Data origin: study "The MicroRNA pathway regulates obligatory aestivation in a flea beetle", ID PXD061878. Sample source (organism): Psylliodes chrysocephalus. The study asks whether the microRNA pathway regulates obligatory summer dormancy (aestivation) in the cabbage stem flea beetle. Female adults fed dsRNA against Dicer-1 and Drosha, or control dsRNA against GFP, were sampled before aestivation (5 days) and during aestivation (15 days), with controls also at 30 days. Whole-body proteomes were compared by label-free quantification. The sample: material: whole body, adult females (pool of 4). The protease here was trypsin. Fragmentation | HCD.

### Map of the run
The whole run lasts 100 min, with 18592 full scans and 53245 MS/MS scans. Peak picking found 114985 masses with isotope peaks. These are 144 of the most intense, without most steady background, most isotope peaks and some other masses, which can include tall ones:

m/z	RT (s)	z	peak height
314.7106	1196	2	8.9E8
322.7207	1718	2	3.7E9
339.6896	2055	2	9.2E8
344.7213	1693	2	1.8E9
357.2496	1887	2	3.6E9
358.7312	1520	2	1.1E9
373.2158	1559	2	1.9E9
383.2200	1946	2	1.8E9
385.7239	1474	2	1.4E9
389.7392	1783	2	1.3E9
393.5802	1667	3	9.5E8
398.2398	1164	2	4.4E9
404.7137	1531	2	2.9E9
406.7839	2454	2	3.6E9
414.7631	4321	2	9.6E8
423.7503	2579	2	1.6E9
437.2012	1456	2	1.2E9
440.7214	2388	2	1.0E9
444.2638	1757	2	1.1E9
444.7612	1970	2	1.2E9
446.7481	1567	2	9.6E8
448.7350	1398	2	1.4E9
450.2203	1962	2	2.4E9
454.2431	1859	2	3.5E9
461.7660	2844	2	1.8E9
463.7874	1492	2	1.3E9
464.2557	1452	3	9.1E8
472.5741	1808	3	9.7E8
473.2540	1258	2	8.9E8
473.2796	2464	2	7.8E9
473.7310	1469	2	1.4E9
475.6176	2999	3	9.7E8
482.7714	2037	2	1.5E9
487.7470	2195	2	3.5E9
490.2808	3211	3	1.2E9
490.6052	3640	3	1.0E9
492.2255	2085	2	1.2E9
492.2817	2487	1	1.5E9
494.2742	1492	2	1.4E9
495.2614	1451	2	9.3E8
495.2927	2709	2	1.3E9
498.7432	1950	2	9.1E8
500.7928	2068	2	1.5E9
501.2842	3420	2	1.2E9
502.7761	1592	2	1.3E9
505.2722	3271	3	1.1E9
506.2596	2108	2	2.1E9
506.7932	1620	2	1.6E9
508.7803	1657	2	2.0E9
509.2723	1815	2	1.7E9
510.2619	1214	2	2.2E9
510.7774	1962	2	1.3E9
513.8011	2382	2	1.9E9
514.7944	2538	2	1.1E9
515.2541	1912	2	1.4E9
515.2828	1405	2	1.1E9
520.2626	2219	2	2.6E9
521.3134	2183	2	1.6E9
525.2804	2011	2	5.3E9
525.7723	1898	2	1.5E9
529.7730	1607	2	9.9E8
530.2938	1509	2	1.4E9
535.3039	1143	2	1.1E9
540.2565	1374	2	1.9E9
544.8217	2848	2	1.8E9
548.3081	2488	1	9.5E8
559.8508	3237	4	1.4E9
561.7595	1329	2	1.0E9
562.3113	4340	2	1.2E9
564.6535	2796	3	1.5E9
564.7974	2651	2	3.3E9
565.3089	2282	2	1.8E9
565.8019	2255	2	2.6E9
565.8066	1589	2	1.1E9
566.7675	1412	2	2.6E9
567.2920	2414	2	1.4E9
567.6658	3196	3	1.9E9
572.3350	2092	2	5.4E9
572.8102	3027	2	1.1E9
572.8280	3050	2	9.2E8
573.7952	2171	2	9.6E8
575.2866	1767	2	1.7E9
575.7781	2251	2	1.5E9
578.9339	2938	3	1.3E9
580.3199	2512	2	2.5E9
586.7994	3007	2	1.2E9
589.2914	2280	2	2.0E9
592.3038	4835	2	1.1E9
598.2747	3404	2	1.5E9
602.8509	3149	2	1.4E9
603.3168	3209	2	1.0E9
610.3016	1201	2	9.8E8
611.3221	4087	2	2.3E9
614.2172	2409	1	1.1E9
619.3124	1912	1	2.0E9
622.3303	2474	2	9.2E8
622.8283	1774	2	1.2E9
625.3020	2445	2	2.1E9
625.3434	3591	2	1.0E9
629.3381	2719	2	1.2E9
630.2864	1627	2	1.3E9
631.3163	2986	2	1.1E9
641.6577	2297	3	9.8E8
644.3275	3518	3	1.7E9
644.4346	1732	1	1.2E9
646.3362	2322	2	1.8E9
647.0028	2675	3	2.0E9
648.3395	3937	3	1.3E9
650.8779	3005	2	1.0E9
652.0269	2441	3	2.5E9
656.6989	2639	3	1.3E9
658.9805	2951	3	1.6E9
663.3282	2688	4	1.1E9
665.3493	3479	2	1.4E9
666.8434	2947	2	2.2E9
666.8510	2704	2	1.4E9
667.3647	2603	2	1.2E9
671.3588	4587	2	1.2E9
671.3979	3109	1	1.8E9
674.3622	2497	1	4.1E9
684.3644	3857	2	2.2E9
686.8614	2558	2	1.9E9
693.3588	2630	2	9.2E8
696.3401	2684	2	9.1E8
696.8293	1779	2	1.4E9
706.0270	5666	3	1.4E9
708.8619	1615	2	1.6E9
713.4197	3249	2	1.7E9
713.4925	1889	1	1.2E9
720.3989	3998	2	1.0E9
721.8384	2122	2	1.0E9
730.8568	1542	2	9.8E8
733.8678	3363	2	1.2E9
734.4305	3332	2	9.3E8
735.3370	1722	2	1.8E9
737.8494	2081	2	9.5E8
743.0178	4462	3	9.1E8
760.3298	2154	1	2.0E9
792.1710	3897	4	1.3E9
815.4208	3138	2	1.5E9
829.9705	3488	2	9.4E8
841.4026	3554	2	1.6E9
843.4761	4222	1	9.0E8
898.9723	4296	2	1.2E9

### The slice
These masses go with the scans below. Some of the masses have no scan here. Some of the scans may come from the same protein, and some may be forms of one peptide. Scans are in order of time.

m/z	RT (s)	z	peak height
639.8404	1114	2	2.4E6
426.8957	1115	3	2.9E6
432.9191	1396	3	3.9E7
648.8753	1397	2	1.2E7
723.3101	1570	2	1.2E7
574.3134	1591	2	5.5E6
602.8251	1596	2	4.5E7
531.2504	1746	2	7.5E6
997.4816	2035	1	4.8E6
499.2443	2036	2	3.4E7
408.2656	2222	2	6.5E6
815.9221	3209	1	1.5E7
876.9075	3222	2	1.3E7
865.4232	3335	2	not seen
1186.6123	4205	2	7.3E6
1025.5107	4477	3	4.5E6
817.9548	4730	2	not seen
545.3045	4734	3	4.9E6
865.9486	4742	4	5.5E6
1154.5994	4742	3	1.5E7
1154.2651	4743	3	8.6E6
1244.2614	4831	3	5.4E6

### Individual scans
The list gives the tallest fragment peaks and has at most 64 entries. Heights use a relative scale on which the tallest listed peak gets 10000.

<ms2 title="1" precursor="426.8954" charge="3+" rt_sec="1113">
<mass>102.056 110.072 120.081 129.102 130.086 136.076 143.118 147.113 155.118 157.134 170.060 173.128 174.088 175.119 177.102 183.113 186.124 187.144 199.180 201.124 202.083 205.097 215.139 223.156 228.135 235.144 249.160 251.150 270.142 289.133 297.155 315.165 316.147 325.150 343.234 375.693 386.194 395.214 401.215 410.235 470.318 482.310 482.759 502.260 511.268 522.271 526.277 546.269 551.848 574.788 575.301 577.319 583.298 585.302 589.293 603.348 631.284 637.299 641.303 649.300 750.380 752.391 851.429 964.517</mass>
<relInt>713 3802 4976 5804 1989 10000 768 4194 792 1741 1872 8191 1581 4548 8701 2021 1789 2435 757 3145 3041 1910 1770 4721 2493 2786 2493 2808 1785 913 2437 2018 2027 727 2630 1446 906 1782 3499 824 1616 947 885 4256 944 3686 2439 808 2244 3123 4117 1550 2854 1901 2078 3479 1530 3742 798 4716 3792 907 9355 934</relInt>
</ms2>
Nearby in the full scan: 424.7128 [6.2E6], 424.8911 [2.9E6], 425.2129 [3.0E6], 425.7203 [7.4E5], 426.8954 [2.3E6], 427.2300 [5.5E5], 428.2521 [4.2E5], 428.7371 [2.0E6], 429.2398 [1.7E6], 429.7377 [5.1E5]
Peptide call: INSITLDSC(+57.02)KK, very strong
Assigned peaks:
ion	m/z
y1-H2O+	129.102
y1-NH3+	130.086
y1+	147.113
b2+	228.135
b3-H2O+	297.155
b3+	315.165
y6++	375.693
b4-H2O+	410.235
y8++	482.759
y4+	522.271
y9++	526.277
y10-NH3++	574.788
y10++	583.298
y5+	637.299
y6+	750.380
y7+	851.429
y8+	964.517

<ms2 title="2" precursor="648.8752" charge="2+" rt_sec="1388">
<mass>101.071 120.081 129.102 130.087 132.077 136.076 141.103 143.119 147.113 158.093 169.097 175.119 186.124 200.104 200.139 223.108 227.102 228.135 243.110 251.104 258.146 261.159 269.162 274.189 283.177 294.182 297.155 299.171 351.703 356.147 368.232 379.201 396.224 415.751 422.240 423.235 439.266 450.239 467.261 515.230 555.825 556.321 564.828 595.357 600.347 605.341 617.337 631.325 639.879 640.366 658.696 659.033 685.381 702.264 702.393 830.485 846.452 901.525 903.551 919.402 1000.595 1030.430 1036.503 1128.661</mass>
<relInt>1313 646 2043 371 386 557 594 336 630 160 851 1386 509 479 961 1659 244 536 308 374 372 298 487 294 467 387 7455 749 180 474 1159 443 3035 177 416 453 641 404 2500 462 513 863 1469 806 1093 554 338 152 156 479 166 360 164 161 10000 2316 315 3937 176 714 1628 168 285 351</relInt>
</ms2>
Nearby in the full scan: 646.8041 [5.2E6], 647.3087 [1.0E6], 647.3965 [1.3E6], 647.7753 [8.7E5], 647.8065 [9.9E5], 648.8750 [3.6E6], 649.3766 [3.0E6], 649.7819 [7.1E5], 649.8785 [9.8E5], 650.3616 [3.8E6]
Peptide call: PAQVAKPPSFVR, very strong
Assigned peaks:
ion	m/z
Q immonium	101.071
F immonium	120.081
a2+	141.103
y1-NH3+	158.093
b2+	169.097
y1+	175.119
internal AQ	200.104
internal AK	200.139
internal QV	228.135
a3+	269.162
y2+	274.189
b3+	297.155
internal AQV	299.171
y6++	351.703
a4+	368.232
b4-NH3+	379.201
b4+	396.224
y7++	415.751
a5+	439.266
b5-NH3+	450.239
b5+	467.261
y10-H2O++	555.825
y10-NH3++	556.321
y10++	564.828
b6+	595.357
y11++	600.347
y5+	605.341
p-NH3++	640.366
y6+	702.393
y7+	830.485
y8+	901.525
y9+	1000.595
y10+	1128.661

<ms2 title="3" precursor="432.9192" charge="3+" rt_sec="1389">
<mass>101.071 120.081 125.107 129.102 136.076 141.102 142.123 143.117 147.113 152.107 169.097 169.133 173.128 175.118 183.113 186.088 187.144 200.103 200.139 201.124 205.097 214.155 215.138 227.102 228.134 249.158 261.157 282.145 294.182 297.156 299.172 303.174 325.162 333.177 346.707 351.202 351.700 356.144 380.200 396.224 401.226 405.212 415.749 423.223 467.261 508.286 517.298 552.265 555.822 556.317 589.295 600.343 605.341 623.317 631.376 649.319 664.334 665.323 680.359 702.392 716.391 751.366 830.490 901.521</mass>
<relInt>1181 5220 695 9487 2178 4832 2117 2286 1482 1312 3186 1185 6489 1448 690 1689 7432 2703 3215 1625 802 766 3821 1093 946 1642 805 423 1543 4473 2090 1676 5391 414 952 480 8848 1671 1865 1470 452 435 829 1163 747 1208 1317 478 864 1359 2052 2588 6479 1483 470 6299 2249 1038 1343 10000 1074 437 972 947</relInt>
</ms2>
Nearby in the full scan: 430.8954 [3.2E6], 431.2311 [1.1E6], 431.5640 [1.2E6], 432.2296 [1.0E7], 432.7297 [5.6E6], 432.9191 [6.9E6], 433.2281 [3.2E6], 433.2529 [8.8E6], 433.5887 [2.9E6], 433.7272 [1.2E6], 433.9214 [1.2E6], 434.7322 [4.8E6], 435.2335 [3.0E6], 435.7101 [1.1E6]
The same neutral mass as scan 2, in a different charge state and at about the same time. Shared peaks include scan 2's y1+, y5+, y6+, y6++, y7+, y7++, y8+ and y11++.
Peptide call: PAQVAKPPSFVR, very strong
Assigned peaks:
ion	m/z
Q immonium	101.071
F immonium	120.081
a2+	141.102
b2+	169.097
y1+	175.118
internal PPS	282.145
b3+	297.156
internal AQV	299.172
y5++	303.174
b7++	346.707
y6++	351.700
b4+	396.224
y7++	415.749
b5+	467.261
y4+	508.286
y10-H2O++	555.822
y10-NH3++	556.317
y11++	600.343
y5+	605.341
y6+	702.392
y7+	830.490
y8+	901.521

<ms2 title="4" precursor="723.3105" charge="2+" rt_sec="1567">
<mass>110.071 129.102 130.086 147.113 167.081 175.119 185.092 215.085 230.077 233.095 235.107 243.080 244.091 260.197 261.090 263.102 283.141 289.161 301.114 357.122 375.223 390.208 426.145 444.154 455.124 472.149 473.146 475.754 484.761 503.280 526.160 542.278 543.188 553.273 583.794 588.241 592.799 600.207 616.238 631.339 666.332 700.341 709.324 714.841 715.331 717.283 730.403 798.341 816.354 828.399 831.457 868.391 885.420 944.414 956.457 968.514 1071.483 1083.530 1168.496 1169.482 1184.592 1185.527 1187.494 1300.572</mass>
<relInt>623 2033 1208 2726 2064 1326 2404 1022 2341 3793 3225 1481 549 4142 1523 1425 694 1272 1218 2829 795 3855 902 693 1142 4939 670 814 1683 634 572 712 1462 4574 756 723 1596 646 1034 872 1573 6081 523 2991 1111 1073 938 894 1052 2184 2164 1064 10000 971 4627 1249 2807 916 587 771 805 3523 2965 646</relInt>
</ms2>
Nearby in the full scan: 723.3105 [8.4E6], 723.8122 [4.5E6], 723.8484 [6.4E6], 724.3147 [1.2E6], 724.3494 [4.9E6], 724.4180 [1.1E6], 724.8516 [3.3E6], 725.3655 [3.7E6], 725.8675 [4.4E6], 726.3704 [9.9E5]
Peptide call: EMNDAGQFYTNR, very strong
Assigned peaks:
ion	m/z
y1+	175.119
internal ND	230.077
a2+	233.095
b2-H2O+	243.080
internal DAG	244.091
b2+	261.090
y2+	289.161
internal NDA	301.114
b3-H2O+	357.122
y3+	390.208
b4-H2O+	472.149
b5-H2O+	543.188
y4+	553.273
b6-H2O+	600.207
y5+	700.341
y6+	828.399
y7-NH3+	868.391
y7+	885.420
y8+	956.457
y9+	1071.483
y10-NH3+	1168.496
y10+	1185.527
Further peaks fit a co-eluting peptide: DFTDHTVQQDLK (2+), giving y1+ 147.113, y2+ 260.197, b2+ 263.102, y3+ 375.223, y4+ 503.280, b5+ 616.238, y5+ 631.339, b6+ 717.283, b7+ 816.354, y7+ 831.457, b8+ 944.414, y8+ 968.514, y10+ 1184.592, b10+ 1187.494, b11+ 1300.572

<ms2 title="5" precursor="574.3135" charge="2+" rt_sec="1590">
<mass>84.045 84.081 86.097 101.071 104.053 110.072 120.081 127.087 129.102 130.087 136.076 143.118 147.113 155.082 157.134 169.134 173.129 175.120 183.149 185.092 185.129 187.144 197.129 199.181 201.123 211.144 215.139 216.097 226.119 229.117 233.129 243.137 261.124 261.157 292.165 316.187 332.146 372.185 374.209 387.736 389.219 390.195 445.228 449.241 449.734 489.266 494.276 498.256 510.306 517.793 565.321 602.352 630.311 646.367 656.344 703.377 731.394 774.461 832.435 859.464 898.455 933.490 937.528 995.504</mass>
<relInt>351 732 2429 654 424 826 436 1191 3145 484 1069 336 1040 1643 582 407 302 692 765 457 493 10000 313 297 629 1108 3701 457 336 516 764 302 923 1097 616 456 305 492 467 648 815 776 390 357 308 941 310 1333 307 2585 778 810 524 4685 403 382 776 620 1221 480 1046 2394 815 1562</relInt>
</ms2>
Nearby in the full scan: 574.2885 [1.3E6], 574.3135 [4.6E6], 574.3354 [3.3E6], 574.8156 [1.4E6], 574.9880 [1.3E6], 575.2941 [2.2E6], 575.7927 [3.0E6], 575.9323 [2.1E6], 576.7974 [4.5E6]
Peptide call: TLTTEIVENK, very strong
Assigned peaks:
ion	m/z
E-H2O immonium	84.045
K-NH3 immonium	84.081
L/I immonium	86.097
y1-H2O+	129.102
y1-NH3+	130.087
y1+	147.113
a2+	187.144
b2-H2O+	197.129
internal VE-CO	201.123
b2+	215.139
internal VE	229.117
y2+	261.157
b3+	316.187
internal TTE	332.146
y3-H2O+	372.185
y3+	390.195
internal LTTE	445.228
y4+	489.266
y5+	602.352
y6+	731.394
y7+	832.435
y8+	933.490

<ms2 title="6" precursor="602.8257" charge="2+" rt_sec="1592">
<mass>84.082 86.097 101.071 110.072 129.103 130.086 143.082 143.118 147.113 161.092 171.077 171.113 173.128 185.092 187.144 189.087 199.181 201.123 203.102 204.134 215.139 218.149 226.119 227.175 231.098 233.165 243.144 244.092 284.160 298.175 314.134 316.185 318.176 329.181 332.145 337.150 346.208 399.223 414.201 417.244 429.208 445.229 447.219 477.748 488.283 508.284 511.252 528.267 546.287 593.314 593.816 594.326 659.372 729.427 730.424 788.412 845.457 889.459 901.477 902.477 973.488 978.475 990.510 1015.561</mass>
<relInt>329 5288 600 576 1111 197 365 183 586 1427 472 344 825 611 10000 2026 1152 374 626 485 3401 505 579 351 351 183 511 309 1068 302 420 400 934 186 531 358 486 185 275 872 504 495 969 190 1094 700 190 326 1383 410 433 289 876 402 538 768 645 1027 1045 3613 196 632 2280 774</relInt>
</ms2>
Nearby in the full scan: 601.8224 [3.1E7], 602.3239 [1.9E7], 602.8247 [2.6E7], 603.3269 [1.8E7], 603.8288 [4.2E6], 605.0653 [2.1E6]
Against scan 5, this peptide measures about 57.02 Da heavier. Recurring here: that scan's b2+ and b3+. Shifted by that mass: that scan's y1+ to 204.134 (y2+ here), y2+ to 318.176 (y3+ here), y3+ to 447.219 (y4+ here), y6+ to 788.412 (y7+ here), y7+ to 889.459 (y8+ here).
Peptide call: TLTTEIVENKG, very strong
Assigned peaks:
ion	m/z
K-NH3 immonium	84.082
L/I immonium	86.097
internal TT-H2O	185.092
a2+	187.144
internal TT	203.102
y2+	204.134
b2+	215.139
internal TE	231.098
internal NK	243.144
internal EN	244.092
b3-H2O+	298.175
internal TTE-H2O	314.134
b3+	316.185
y3+	318.176
internal TTE	332.145
b4-H2O+	399.223
y4-H2O+	429.208
y8++	445.229
y4+	447.219
b5-H2O+	528.267
p-H2O++	593.816
y7+	788.412
y8+	889.459
y9-NH3+	973.488
y9+	990.510

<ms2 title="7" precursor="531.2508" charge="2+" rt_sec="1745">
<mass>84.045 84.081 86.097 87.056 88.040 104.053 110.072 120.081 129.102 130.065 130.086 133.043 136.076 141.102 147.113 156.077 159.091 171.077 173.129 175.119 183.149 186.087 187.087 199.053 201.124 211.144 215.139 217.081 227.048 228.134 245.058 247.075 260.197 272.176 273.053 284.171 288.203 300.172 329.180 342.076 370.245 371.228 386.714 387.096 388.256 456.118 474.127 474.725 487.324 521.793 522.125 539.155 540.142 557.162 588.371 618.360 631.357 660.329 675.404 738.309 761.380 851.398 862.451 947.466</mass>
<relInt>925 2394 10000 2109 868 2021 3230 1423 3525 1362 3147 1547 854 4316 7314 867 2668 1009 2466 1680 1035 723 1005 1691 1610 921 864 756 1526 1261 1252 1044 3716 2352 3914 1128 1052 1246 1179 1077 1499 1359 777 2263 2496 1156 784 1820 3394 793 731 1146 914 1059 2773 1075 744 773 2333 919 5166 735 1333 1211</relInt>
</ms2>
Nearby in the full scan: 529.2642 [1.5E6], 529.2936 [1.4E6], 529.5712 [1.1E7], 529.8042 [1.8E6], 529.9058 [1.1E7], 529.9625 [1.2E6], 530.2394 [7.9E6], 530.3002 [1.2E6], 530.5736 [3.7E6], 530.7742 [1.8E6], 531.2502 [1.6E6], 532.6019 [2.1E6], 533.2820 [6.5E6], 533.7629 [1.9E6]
Peptide call: C(+39.99)ENSTVQIK, moderate
Assigned peaks:
ion	m/z
E-H2O immonium	84.045
K-NH3 immonium	84.081
L/I immonium	86.097
N immonium	87.056
y1-H2O+	129.102
y1-NH3+	130.086
y1+	147.113
a2+	245.058
y2+	260.197
b2+	273.053
internal TVQ	329.180
y3-H2O+	370.245
y3-NH3+	371.228
y7-NH3++	386.714
b3+	387.096
y3+	388.256
b4-H2O+	456.118
b4+	474.127
y4+	487.324
b5-H2O+	557.162
y5+	588.371
y6+	675.404

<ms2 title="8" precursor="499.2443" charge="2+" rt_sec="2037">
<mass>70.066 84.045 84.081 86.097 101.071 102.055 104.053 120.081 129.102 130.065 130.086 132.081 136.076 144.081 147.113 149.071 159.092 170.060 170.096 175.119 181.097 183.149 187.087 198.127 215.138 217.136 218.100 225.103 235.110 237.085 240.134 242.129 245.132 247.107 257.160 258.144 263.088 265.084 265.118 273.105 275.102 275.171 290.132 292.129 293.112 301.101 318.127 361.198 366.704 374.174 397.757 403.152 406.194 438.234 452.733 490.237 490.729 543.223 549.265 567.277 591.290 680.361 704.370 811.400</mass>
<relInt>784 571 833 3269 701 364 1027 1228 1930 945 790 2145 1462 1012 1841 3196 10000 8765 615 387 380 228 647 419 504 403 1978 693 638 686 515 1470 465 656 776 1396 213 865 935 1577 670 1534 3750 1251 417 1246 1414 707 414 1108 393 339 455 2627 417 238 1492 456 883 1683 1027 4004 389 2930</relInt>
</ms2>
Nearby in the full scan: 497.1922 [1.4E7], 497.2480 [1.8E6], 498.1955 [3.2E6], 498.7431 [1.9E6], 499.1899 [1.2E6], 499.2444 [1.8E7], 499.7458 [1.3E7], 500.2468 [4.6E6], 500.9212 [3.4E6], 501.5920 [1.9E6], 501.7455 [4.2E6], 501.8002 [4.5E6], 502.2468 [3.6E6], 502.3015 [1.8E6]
Peptide call: WMIEYQK, very strong
Assigned peaks:
ion	m/z
E-H2O immonium	84.045
K-NH3 immonium	84.081
L/I immonium	86.097
Q immonium	101.071
E immonium	102.055
M immonium	104.053
y1-H2O+	129.102
y1-NH3+	130.086
Y immonium	136.076
y1+	147.113
W immonium	159.092
internal MI-CO	217.136
internal MI	245.132
y2-H2O+	257.160
y2-NH3+	258.144
internal EY-CO	265.118
internal EY-H2O	275.102
y2+	275.171
a2+	290.132
internal YQ	292.129
internal EY	293.112
b2+	318.127
internal MIE	374.174
internal IEY	406.194
y3+	438.234
p-H2O++	490.237
p-NH3++	490.729
y4-H2O+	549.265
y4+	567.277
y5+	680.361
y6+	811.400

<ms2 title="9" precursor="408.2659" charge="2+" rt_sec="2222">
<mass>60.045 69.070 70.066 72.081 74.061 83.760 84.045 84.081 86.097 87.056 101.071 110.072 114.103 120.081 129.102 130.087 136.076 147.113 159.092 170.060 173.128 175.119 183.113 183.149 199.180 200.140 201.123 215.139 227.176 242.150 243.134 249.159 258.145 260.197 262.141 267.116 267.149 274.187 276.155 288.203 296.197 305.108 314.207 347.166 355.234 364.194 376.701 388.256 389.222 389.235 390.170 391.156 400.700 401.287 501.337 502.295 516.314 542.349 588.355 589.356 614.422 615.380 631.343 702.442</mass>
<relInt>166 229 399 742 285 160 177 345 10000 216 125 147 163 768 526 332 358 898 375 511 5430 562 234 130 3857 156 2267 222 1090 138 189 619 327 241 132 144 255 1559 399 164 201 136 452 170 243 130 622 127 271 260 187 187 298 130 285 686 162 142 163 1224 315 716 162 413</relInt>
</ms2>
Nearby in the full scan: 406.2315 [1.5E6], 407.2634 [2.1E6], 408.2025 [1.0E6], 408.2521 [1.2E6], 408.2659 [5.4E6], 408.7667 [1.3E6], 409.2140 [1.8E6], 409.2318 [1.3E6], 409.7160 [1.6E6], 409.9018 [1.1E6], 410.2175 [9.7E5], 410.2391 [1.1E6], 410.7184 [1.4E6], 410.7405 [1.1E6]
Peptide call: ILSIIEK, strong
Assigned peaks:
ion	m/z
S immonium	60.045
E-H2O immonium	84.045
K-NH3 immonium	84.081
L/I immonium	86.097
y1-H2O+	129.102
y1-NH3+	130.087
y1+	147.113
internal LS-CO	173.128
internal LS-H2O	183.113
a2+	199.180
internal LS	201.123
internal IE-CO	215.139
b2+	227.176
internal IE	243.134
y2-H2O+	258.145
y2+	276.155
b3-H2O+	296.197
b3+	314.207
y3+	389.235
y5+	589.356
y6+	702.442

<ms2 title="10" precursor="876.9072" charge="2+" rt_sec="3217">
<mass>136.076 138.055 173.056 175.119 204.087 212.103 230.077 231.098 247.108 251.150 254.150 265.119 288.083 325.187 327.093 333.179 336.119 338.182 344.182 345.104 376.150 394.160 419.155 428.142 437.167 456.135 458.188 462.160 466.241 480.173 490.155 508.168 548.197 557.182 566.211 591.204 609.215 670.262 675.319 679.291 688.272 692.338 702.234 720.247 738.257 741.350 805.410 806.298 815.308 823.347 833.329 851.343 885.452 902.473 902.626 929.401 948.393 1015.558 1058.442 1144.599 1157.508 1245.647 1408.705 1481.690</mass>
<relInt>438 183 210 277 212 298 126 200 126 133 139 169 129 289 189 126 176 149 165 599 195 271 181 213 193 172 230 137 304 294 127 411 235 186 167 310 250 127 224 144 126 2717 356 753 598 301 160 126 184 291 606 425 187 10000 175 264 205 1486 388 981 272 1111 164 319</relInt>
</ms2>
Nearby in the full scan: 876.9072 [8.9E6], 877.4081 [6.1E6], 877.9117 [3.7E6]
Peptide call: GDGDYTEIPIPEQYR, very strong
Assigned peaks:
ion	m/z
Y immonium	136.076
b2+	173.056
y1+	175.119
b3+	230.077
internal TE	231.098
internal YT-H2O	247.108
internal YT	265.119
internal DGD	288.083
b4-H2O+	327.093
internal GDY	336.119
y2+	338.182
internal TEI	344.182
b4+	345.104
internal YTE-H2O	376.150
internal YTE	394.160
internal GDYT	437.167
y3+	466.241
a5+	480.173
b5-H2O+	490.155
b5+	508.168
b6-H2O+	591.204
b6+	609.215
y5+	692.338
b7-H2O+	720.247
b7+	738.257
a8+	823.347
b8-H2O+	833.329
b8+	851.343
y7-NH3+	885.452
y7+	902.473
b9+	948.393
y8+	1015.558
y9+	1144.599
y10+	1245.647
y11+	1408.705
Further peaks fit a co-eluting peptide: ATVPNLVEGEEYEFR (2+), giving y7+ 929.401, y8+ 1058.442, y9+ 1157.508, y12+ 1481.690

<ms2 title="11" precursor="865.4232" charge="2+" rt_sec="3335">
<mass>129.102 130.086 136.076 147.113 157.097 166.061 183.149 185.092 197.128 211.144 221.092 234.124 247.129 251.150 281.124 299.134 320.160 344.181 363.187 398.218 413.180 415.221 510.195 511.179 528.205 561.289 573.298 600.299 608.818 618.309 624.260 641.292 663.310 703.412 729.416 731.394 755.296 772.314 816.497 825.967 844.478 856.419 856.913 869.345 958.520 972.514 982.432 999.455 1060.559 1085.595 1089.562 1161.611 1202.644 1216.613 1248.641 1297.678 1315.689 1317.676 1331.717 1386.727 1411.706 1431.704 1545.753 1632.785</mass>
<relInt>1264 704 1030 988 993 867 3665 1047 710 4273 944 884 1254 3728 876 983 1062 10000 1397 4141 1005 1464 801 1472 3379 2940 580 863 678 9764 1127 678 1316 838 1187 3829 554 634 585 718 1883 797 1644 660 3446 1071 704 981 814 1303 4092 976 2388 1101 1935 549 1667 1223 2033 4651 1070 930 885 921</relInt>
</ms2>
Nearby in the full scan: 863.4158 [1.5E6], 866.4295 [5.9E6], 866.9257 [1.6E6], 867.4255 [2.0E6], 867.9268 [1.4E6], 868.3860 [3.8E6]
Peptide call: PSNNDLMNLLGPTSEK, very strong
Assigned peaks:
ion	m/z
y1-H2O+	129.102
y1-NH3+	130.086
y1+	147.113
a2+	157.097
b2+	185.092
b3-H2O+	281.124
b3+	299.134
y3+	363.187
b4+	413.180
b5-H2O+	510.195
b5-NH3+	511.179
b5+	528.205
y5+	561.289
y6-H2O+	600.299
y6+	618.309
b6-NH3+	624.260
b6+	641.292
y7+	731.394
b7-NH3+	755.296
y8+	844.478
p-H2O++	856.419
p-NH3++	856.913
b8-NH3+	869.345
y9+	958.520
b9-NH3+	982.432
b9+	999.455
y10+	1089.562
y11+	1202.644
y12+	1317.676
y13+	1431.704
y14+	1545.753
y15+	1632.785

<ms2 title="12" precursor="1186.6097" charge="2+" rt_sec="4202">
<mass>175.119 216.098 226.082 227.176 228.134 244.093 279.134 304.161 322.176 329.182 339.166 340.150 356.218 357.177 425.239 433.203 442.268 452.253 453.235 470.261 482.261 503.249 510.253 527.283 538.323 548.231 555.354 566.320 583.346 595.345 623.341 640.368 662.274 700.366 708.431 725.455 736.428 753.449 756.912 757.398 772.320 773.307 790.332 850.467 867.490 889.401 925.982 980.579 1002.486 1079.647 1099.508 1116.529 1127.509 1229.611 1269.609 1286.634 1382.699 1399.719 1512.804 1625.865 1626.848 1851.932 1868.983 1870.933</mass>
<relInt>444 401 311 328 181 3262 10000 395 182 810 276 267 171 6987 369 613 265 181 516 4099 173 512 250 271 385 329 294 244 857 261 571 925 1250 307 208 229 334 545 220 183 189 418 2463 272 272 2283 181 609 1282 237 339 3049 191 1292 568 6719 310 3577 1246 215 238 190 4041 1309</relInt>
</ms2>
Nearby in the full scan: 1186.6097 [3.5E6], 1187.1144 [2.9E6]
Peptide call: unidentified

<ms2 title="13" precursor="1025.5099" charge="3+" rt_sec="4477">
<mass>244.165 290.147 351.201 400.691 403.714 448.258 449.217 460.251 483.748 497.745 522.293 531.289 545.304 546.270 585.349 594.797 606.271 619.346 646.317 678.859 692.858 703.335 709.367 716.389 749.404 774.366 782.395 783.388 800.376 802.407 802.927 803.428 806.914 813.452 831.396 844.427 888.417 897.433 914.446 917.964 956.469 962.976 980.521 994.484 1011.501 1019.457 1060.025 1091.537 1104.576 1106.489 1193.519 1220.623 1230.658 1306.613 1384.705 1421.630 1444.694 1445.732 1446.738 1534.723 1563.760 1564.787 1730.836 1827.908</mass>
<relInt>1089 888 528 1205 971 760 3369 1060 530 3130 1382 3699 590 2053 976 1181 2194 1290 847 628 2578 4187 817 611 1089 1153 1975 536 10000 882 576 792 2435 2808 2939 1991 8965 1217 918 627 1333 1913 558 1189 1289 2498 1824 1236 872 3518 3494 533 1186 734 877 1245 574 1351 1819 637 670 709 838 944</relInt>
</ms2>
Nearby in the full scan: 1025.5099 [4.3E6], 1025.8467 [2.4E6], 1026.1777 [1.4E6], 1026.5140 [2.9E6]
Peptide call: GVPPPPPPGC(+57.02)PPPPPVLDLSSMGGAGDAGLDR, very strong
Assigned peaks:
ion	m/z
y2+	290.147
b4+	351.201
b5+	448.258
y4+	460.251
internal PPVLD	522.293
y5+	531.289
b6+	545.304
internal PPPPGC(+57.02)	606.271
internal PPPVLD	619.346
y6+	646.317
y7+	703.335
y8+	774.366
y9+	831.396
y10+	888.417
y19++	914.446
b10+	956.469
y20++	962.976
y21++	1011.501
y11+	1019.457
y22++	1060.025
y12+	1106.489
y13+	1193.519
y14+	1306.613
y15+	1421.630
y16+	1534.723
y18+	1730.836
y19+	1827.908

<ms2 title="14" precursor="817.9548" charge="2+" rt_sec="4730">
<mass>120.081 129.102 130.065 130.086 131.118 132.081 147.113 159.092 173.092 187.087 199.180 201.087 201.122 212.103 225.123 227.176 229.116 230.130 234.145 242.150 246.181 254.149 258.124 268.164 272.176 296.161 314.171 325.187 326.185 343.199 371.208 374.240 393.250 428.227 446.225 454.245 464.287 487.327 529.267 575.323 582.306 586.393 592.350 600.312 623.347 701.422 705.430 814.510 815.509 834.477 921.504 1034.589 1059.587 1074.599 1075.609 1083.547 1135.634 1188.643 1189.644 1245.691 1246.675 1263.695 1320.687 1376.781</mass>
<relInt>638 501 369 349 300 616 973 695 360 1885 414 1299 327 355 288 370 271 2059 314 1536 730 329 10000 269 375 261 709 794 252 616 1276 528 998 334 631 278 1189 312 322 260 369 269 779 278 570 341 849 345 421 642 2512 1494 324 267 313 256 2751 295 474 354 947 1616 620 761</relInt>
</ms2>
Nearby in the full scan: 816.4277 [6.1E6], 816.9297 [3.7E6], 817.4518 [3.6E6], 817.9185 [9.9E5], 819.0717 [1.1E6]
Peptide call: AWIQTLSELQAFVK isolated at M+1, very strong
Assigned peaks:
ion	m/z
F immonium	120.081
y1-H2O+	129.102
y1-NH3+	130.086
y1+	147.113
W immonium	159.092
internal LS	201.122
a2+	230.130
internal IQ	242.150
y2+	246.181
b2+	258.124
internal IQT-H2O	325.187
internal IQT	343.199
b3+	371.208
y3+	393.250
internal WIQ	428.227
y4+	464.287
y5-NH3+	575.323
b5-H2O+	582.306
y5+	592.350
b5+	600.312
y11-H2O++	623.347
y6+	705.430
y7+	834.477
y8+	921.504
y9+	1034.589
y10+	1135.634
y11-H2O+	1245.691
y11-NH3+	1246.675
y11+	1263.695
y12+	1376.781

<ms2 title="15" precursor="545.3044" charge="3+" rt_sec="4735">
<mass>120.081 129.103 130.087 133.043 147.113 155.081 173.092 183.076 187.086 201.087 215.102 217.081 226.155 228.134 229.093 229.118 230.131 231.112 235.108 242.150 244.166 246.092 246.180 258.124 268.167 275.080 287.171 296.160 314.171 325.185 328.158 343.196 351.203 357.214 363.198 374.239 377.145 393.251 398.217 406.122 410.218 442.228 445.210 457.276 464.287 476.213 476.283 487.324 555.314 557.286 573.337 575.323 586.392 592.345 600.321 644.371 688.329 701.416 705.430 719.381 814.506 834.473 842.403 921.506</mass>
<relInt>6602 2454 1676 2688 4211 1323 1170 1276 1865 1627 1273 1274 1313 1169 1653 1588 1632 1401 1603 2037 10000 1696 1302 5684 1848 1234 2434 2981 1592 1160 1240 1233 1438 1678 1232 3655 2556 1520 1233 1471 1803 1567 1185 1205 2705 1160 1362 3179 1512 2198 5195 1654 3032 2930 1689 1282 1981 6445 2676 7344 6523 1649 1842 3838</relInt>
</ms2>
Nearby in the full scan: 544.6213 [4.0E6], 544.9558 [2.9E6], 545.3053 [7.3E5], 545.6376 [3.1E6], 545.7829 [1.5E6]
Peptide call: AWIQTLSELQAFVK, very strong
Assigned peaks:
ion	m/z
F immonium	120.081
y1-H2O+	129.103
y1-NH3+	130.087
y1+	147.113
a2+	230.131
y2+	246.180
b2+	258.124
internal IQT-H2O	325.185
internal IQT	343.196
y3+	393.251
internal ELQA	442.228
y4+	464.287
y5-NH3+	575.323
y5+	592.345
y6+	705.430
y7+	834.473
y8+	921.506
Further peaks fit a co-eluting peptide: EAIMNC(+57.02)VIDVLNLK (3+), giving b2+ 201.087, b3+ 314.171, y3+ 374.239, b4+ 445.210, y4+ 487.324, y5+ 586.392, y6+ 701.416, y7+ 814.506

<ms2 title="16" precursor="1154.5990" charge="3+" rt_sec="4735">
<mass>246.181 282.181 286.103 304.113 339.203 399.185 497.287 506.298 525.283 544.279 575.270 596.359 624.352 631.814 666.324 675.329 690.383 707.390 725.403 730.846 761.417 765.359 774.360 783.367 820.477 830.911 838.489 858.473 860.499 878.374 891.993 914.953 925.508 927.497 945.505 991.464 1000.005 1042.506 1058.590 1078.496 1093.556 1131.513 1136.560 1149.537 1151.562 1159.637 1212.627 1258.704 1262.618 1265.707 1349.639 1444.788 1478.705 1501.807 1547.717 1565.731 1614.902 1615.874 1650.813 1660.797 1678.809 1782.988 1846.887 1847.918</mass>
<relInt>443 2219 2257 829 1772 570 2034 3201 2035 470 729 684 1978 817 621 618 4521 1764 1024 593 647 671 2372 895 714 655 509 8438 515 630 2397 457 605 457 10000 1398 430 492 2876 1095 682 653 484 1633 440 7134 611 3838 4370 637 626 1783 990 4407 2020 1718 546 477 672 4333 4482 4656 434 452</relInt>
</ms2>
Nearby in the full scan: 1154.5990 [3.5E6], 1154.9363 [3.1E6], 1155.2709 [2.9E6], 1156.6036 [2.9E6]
Peptide call: TSQYFNHLSAISESIPALGWVTISPAPSPYVK isolated at M+1, very strong
Assigned peaks:
ion	m/z
y2+	246.181
internal IPA	282.181
internal SES-H2O	286.103
internal SES	304.113
internal PALG	339.203
y4+	506.298
internal PALGW	525.283
internal PSPYV	544.279
b10++	575.270
internal PALGWV	624.352
b11++	631.814
b12-H2O++	666.324
b12++	675.329
y6+	690.383
b13-H2O++	730.846
y7+	761.417
b14-H2O++	774.360
b14++	783.367
b15-H2O++	830.911
y8+	858.473
b7+	878.374
y17++	891.993
b17-H2O++	914.953
y9-H2O+	927.497
y9+	945.505
b8+	991.464
b19-H2O++	1000.005
y10+	1058.590
b9+	1078.496
b10-H2O+	1131.513
b10+	1149.537
y11+	1159.637
y12+	1258.704
b11+	1262.618
b12+	1349.639
y13+	1444.788
b13+	1478.705
y14+	1501.807
b14-H2O+	1547.717
b14+	1565.731
y15+	1614.902
a15+	1650.813
b15-H2O+	1660.797
b15+	1678.809
y17+	1782.988
b17+	1846.887

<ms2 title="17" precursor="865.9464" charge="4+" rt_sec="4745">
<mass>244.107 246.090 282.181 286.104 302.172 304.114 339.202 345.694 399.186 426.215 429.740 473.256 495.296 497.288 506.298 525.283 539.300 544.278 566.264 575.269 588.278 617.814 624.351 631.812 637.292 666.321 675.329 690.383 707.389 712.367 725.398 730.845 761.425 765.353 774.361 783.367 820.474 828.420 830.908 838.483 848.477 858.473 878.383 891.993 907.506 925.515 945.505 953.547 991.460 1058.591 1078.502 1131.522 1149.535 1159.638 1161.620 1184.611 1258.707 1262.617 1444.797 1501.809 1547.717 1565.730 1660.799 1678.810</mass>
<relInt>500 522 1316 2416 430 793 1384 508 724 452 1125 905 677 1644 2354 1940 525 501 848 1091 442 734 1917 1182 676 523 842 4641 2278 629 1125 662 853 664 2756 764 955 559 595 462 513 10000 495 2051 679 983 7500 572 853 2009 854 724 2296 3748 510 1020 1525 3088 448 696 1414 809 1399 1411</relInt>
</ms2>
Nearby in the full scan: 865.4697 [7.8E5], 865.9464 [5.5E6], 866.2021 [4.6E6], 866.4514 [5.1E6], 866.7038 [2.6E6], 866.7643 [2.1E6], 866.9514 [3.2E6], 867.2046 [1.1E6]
Peptide call: TSQYFNHLSAISESIPALGWVTISPAPSPYVK, very strong
Assigned peaks:
ion	m/z
internal GW	244.107
internal IPA	282.181
internal SES-H2O	286.104
internal TIS	302.172
internal SES	304.114
internal PALG	339.202
y6++	345.694
y8++	429.740
y9++	473.256
y4+	506.298
internal PALGW	525.283
internal PSPYV	544.278
b10-H2O++	566.264
b10++	575.269
internal PALGWV	624.351
b11++	631.812
b12-H2O++	666.321
b12++	675.329
y6+	690.383
b13-H2O++	730.845
y7+	761.425
b14-H2O++	774.361
b14++	783.367
b15-H2O++	830.908
y8+	858.473
b7+	878.383
y17++	891.993
y9+	945.505
b8+	991.460
y10+	1058.591
b9+	1078.502
b10-H2O+	1131.522
b10+	1149.535
y11+	1159.638
y12+	1258.707
b11+	1262.617
y13+	1444.797
y14+	1501.809
b14-H2O+	1547.717
b14+	1565.730
b15-H2O+	1660.799
b15+	1678.810

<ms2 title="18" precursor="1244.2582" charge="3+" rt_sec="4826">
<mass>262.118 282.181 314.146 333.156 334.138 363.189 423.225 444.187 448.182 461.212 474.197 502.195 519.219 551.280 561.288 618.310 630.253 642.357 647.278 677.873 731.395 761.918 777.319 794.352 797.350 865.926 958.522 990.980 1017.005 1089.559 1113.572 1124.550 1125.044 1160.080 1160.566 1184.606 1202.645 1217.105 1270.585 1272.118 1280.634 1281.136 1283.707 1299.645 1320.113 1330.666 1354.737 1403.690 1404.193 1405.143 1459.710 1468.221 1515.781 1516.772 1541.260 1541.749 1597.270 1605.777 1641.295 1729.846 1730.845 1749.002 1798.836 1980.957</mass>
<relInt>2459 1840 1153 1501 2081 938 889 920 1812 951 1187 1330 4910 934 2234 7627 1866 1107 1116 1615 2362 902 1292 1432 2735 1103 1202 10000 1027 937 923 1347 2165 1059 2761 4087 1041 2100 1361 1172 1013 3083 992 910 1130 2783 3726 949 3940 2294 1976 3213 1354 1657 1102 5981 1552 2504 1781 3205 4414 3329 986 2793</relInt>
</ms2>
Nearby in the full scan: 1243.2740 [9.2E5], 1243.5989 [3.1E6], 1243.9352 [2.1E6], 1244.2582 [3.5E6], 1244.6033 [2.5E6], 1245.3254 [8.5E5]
Peptide call: DAFNAQFQFVQLASESSKPSN(+0.98)NDLMNLLGPTSEK isolated at M+2, weak; DAFNAQFQFVQLASESSKPSNN(+0.98)DLMNLLGPTSEK isolated at M+2, weak
Assigned peaks (first sequence):
ion	m/z
internal FN	262.118
internal NAQ	314.146
internal AFN	333.156
b3+	334.138
y3+	363.189
b4+	448.182
internal FNAQ	461.212
b5-NH3+	502.195
b5+	519.219
y5+	561.288
y6+	618.310
b6-NH3+	630.253
b6+	647.278
y7+	731.395
b7-NH3+	777.319
b7+	794.352
y16++	865.926
y9+	958.522
b18-H2O++	990.980
y19++	1017.005
y10+	1089.559
y21++	1125.044
y22++	1160.566
y11+	1202.645
y23++	1217.105
y24-H2O++	1272.118
y24++	1281.136
y12-H2O+	1299.645
y25++	1330.666
y26++	1404.193
y27-NH3++	1459.710
y27++	1468.221
y28++	1541.749
y29-NH3++	1597.270
y29++	1605.777
y30++	1641.295
y16+	1730.845
y33-NH3++	1798.836
b18-H2O+	1980.957

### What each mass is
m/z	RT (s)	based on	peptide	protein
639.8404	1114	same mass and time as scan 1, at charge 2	INSITLDSC(+57.02)KK	C-CAP/cofactor C-like domain-containing protein (A0A9P0CT59)
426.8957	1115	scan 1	INSITLDSC(+57.02)KK	C-CAP/cofactor C-like domain-containing protein (A0A9P0CT59)
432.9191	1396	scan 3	PAQVAKPPSFVR	C-CAP/cofactor C-like domain-containing protein (A0A9P0CT59)
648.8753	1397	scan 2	PAQVAKPPSFVR	C-CAP/cofactor C-like domain-containing protein (A0A9P0CT59)
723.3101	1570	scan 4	EMNDAGQFYTNR	C-CAP/cofactor C-like domain-containing protein (A0A9P0CT59)
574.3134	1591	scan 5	TLTTEIVENK	C-CAP/cofactor C-like domain-containing protein (A0A9P0CT59)
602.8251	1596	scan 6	TLTTEIVENKG	C-CAP/cofactor C-like domain-containing protein (A0A9P0CT59)
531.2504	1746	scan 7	C(+39.99)ENSTVQIK (uncertain)	C-CAP/cofactor C-like domain-containing protein (A0A9P0CT59), if the peptide is right
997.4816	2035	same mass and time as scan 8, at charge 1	WMIEYQK	C-CAP/cofactor C-like domain-containing protein (A0A9P0CT59)
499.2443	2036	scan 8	WMIEYQK	C-CAP/cofactor C-like domain-containing protein (A0A9P0CT59)
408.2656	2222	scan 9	ILSIIEK	-
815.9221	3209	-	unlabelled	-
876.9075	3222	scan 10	GDGDYTEIPIPEQYR	C-CAP/cofactor C-like domain-containing protein (A0A9P0CT59)
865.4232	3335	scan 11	PSNNDLMNLLGPTSEK	C-CAP/cofactor C-like domain-containing protein (A0A9P0CT59)
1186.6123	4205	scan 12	unlabelled	-
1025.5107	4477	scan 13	GVPPPPPPGC(+57.02)PPPPPVLDLSSMGGAGDAGLDR	C-CAP/cofactor C-like domain-containing protein (A0A9P0CT59)
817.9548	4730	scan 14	AWIQTLSELQAFVK isolated at M+1	C-CAP/cofactor C-like domain-containing protein (A0A9P0CT59)
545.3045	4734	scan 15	AWIQTLSELQAFVK	C-CAP/cofactor C-like domain-containing protein (A0A9P0CT59)
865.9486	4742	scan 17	TSQYFNHLSAISESIPALGWVTISPAPSPYVK	C-CAP/cofactor C-like domain-containing protein (A0A9P0CT59)
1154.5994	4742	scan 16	TSQYFNHLSAISESIPALGWVTISPAPSPYVK isolated at M+1	C-CAP/cofactor C-like domain-containing protein (A0A9P0CT59)
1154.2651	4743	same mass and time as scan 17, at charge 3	TSQYFNHLSAISESIPALGWVTISPAPSPYVK	C-CAP/cofactor C-like domain-containing protein (A0A9P0CT59)
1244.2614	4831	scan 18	DAFNAQFQFVQLASESSKPSN(+0.98)NDLMNLLGPTSEK isolated at M+2 (uncertain)	C-CAP/cofactor C-like domain-containing protein (A0A9P0CT59)

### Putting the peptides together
- Scans 1, 2, 3, 4, 5, 6, 8, 10, 11, 13, 14, 15, 16, 17 and 18: 12 peptides of C-CAP/cofactor C-like domain-containing protein (PSYICH_LOCUS6507, A0A9P0CT59). These scans cover residues 37-70, 83-126, 144-157, 175-206, 257-268, 273-279, 311-321, 388-402 and 410-420 of its 420 residues. Scan 7 may belong here too.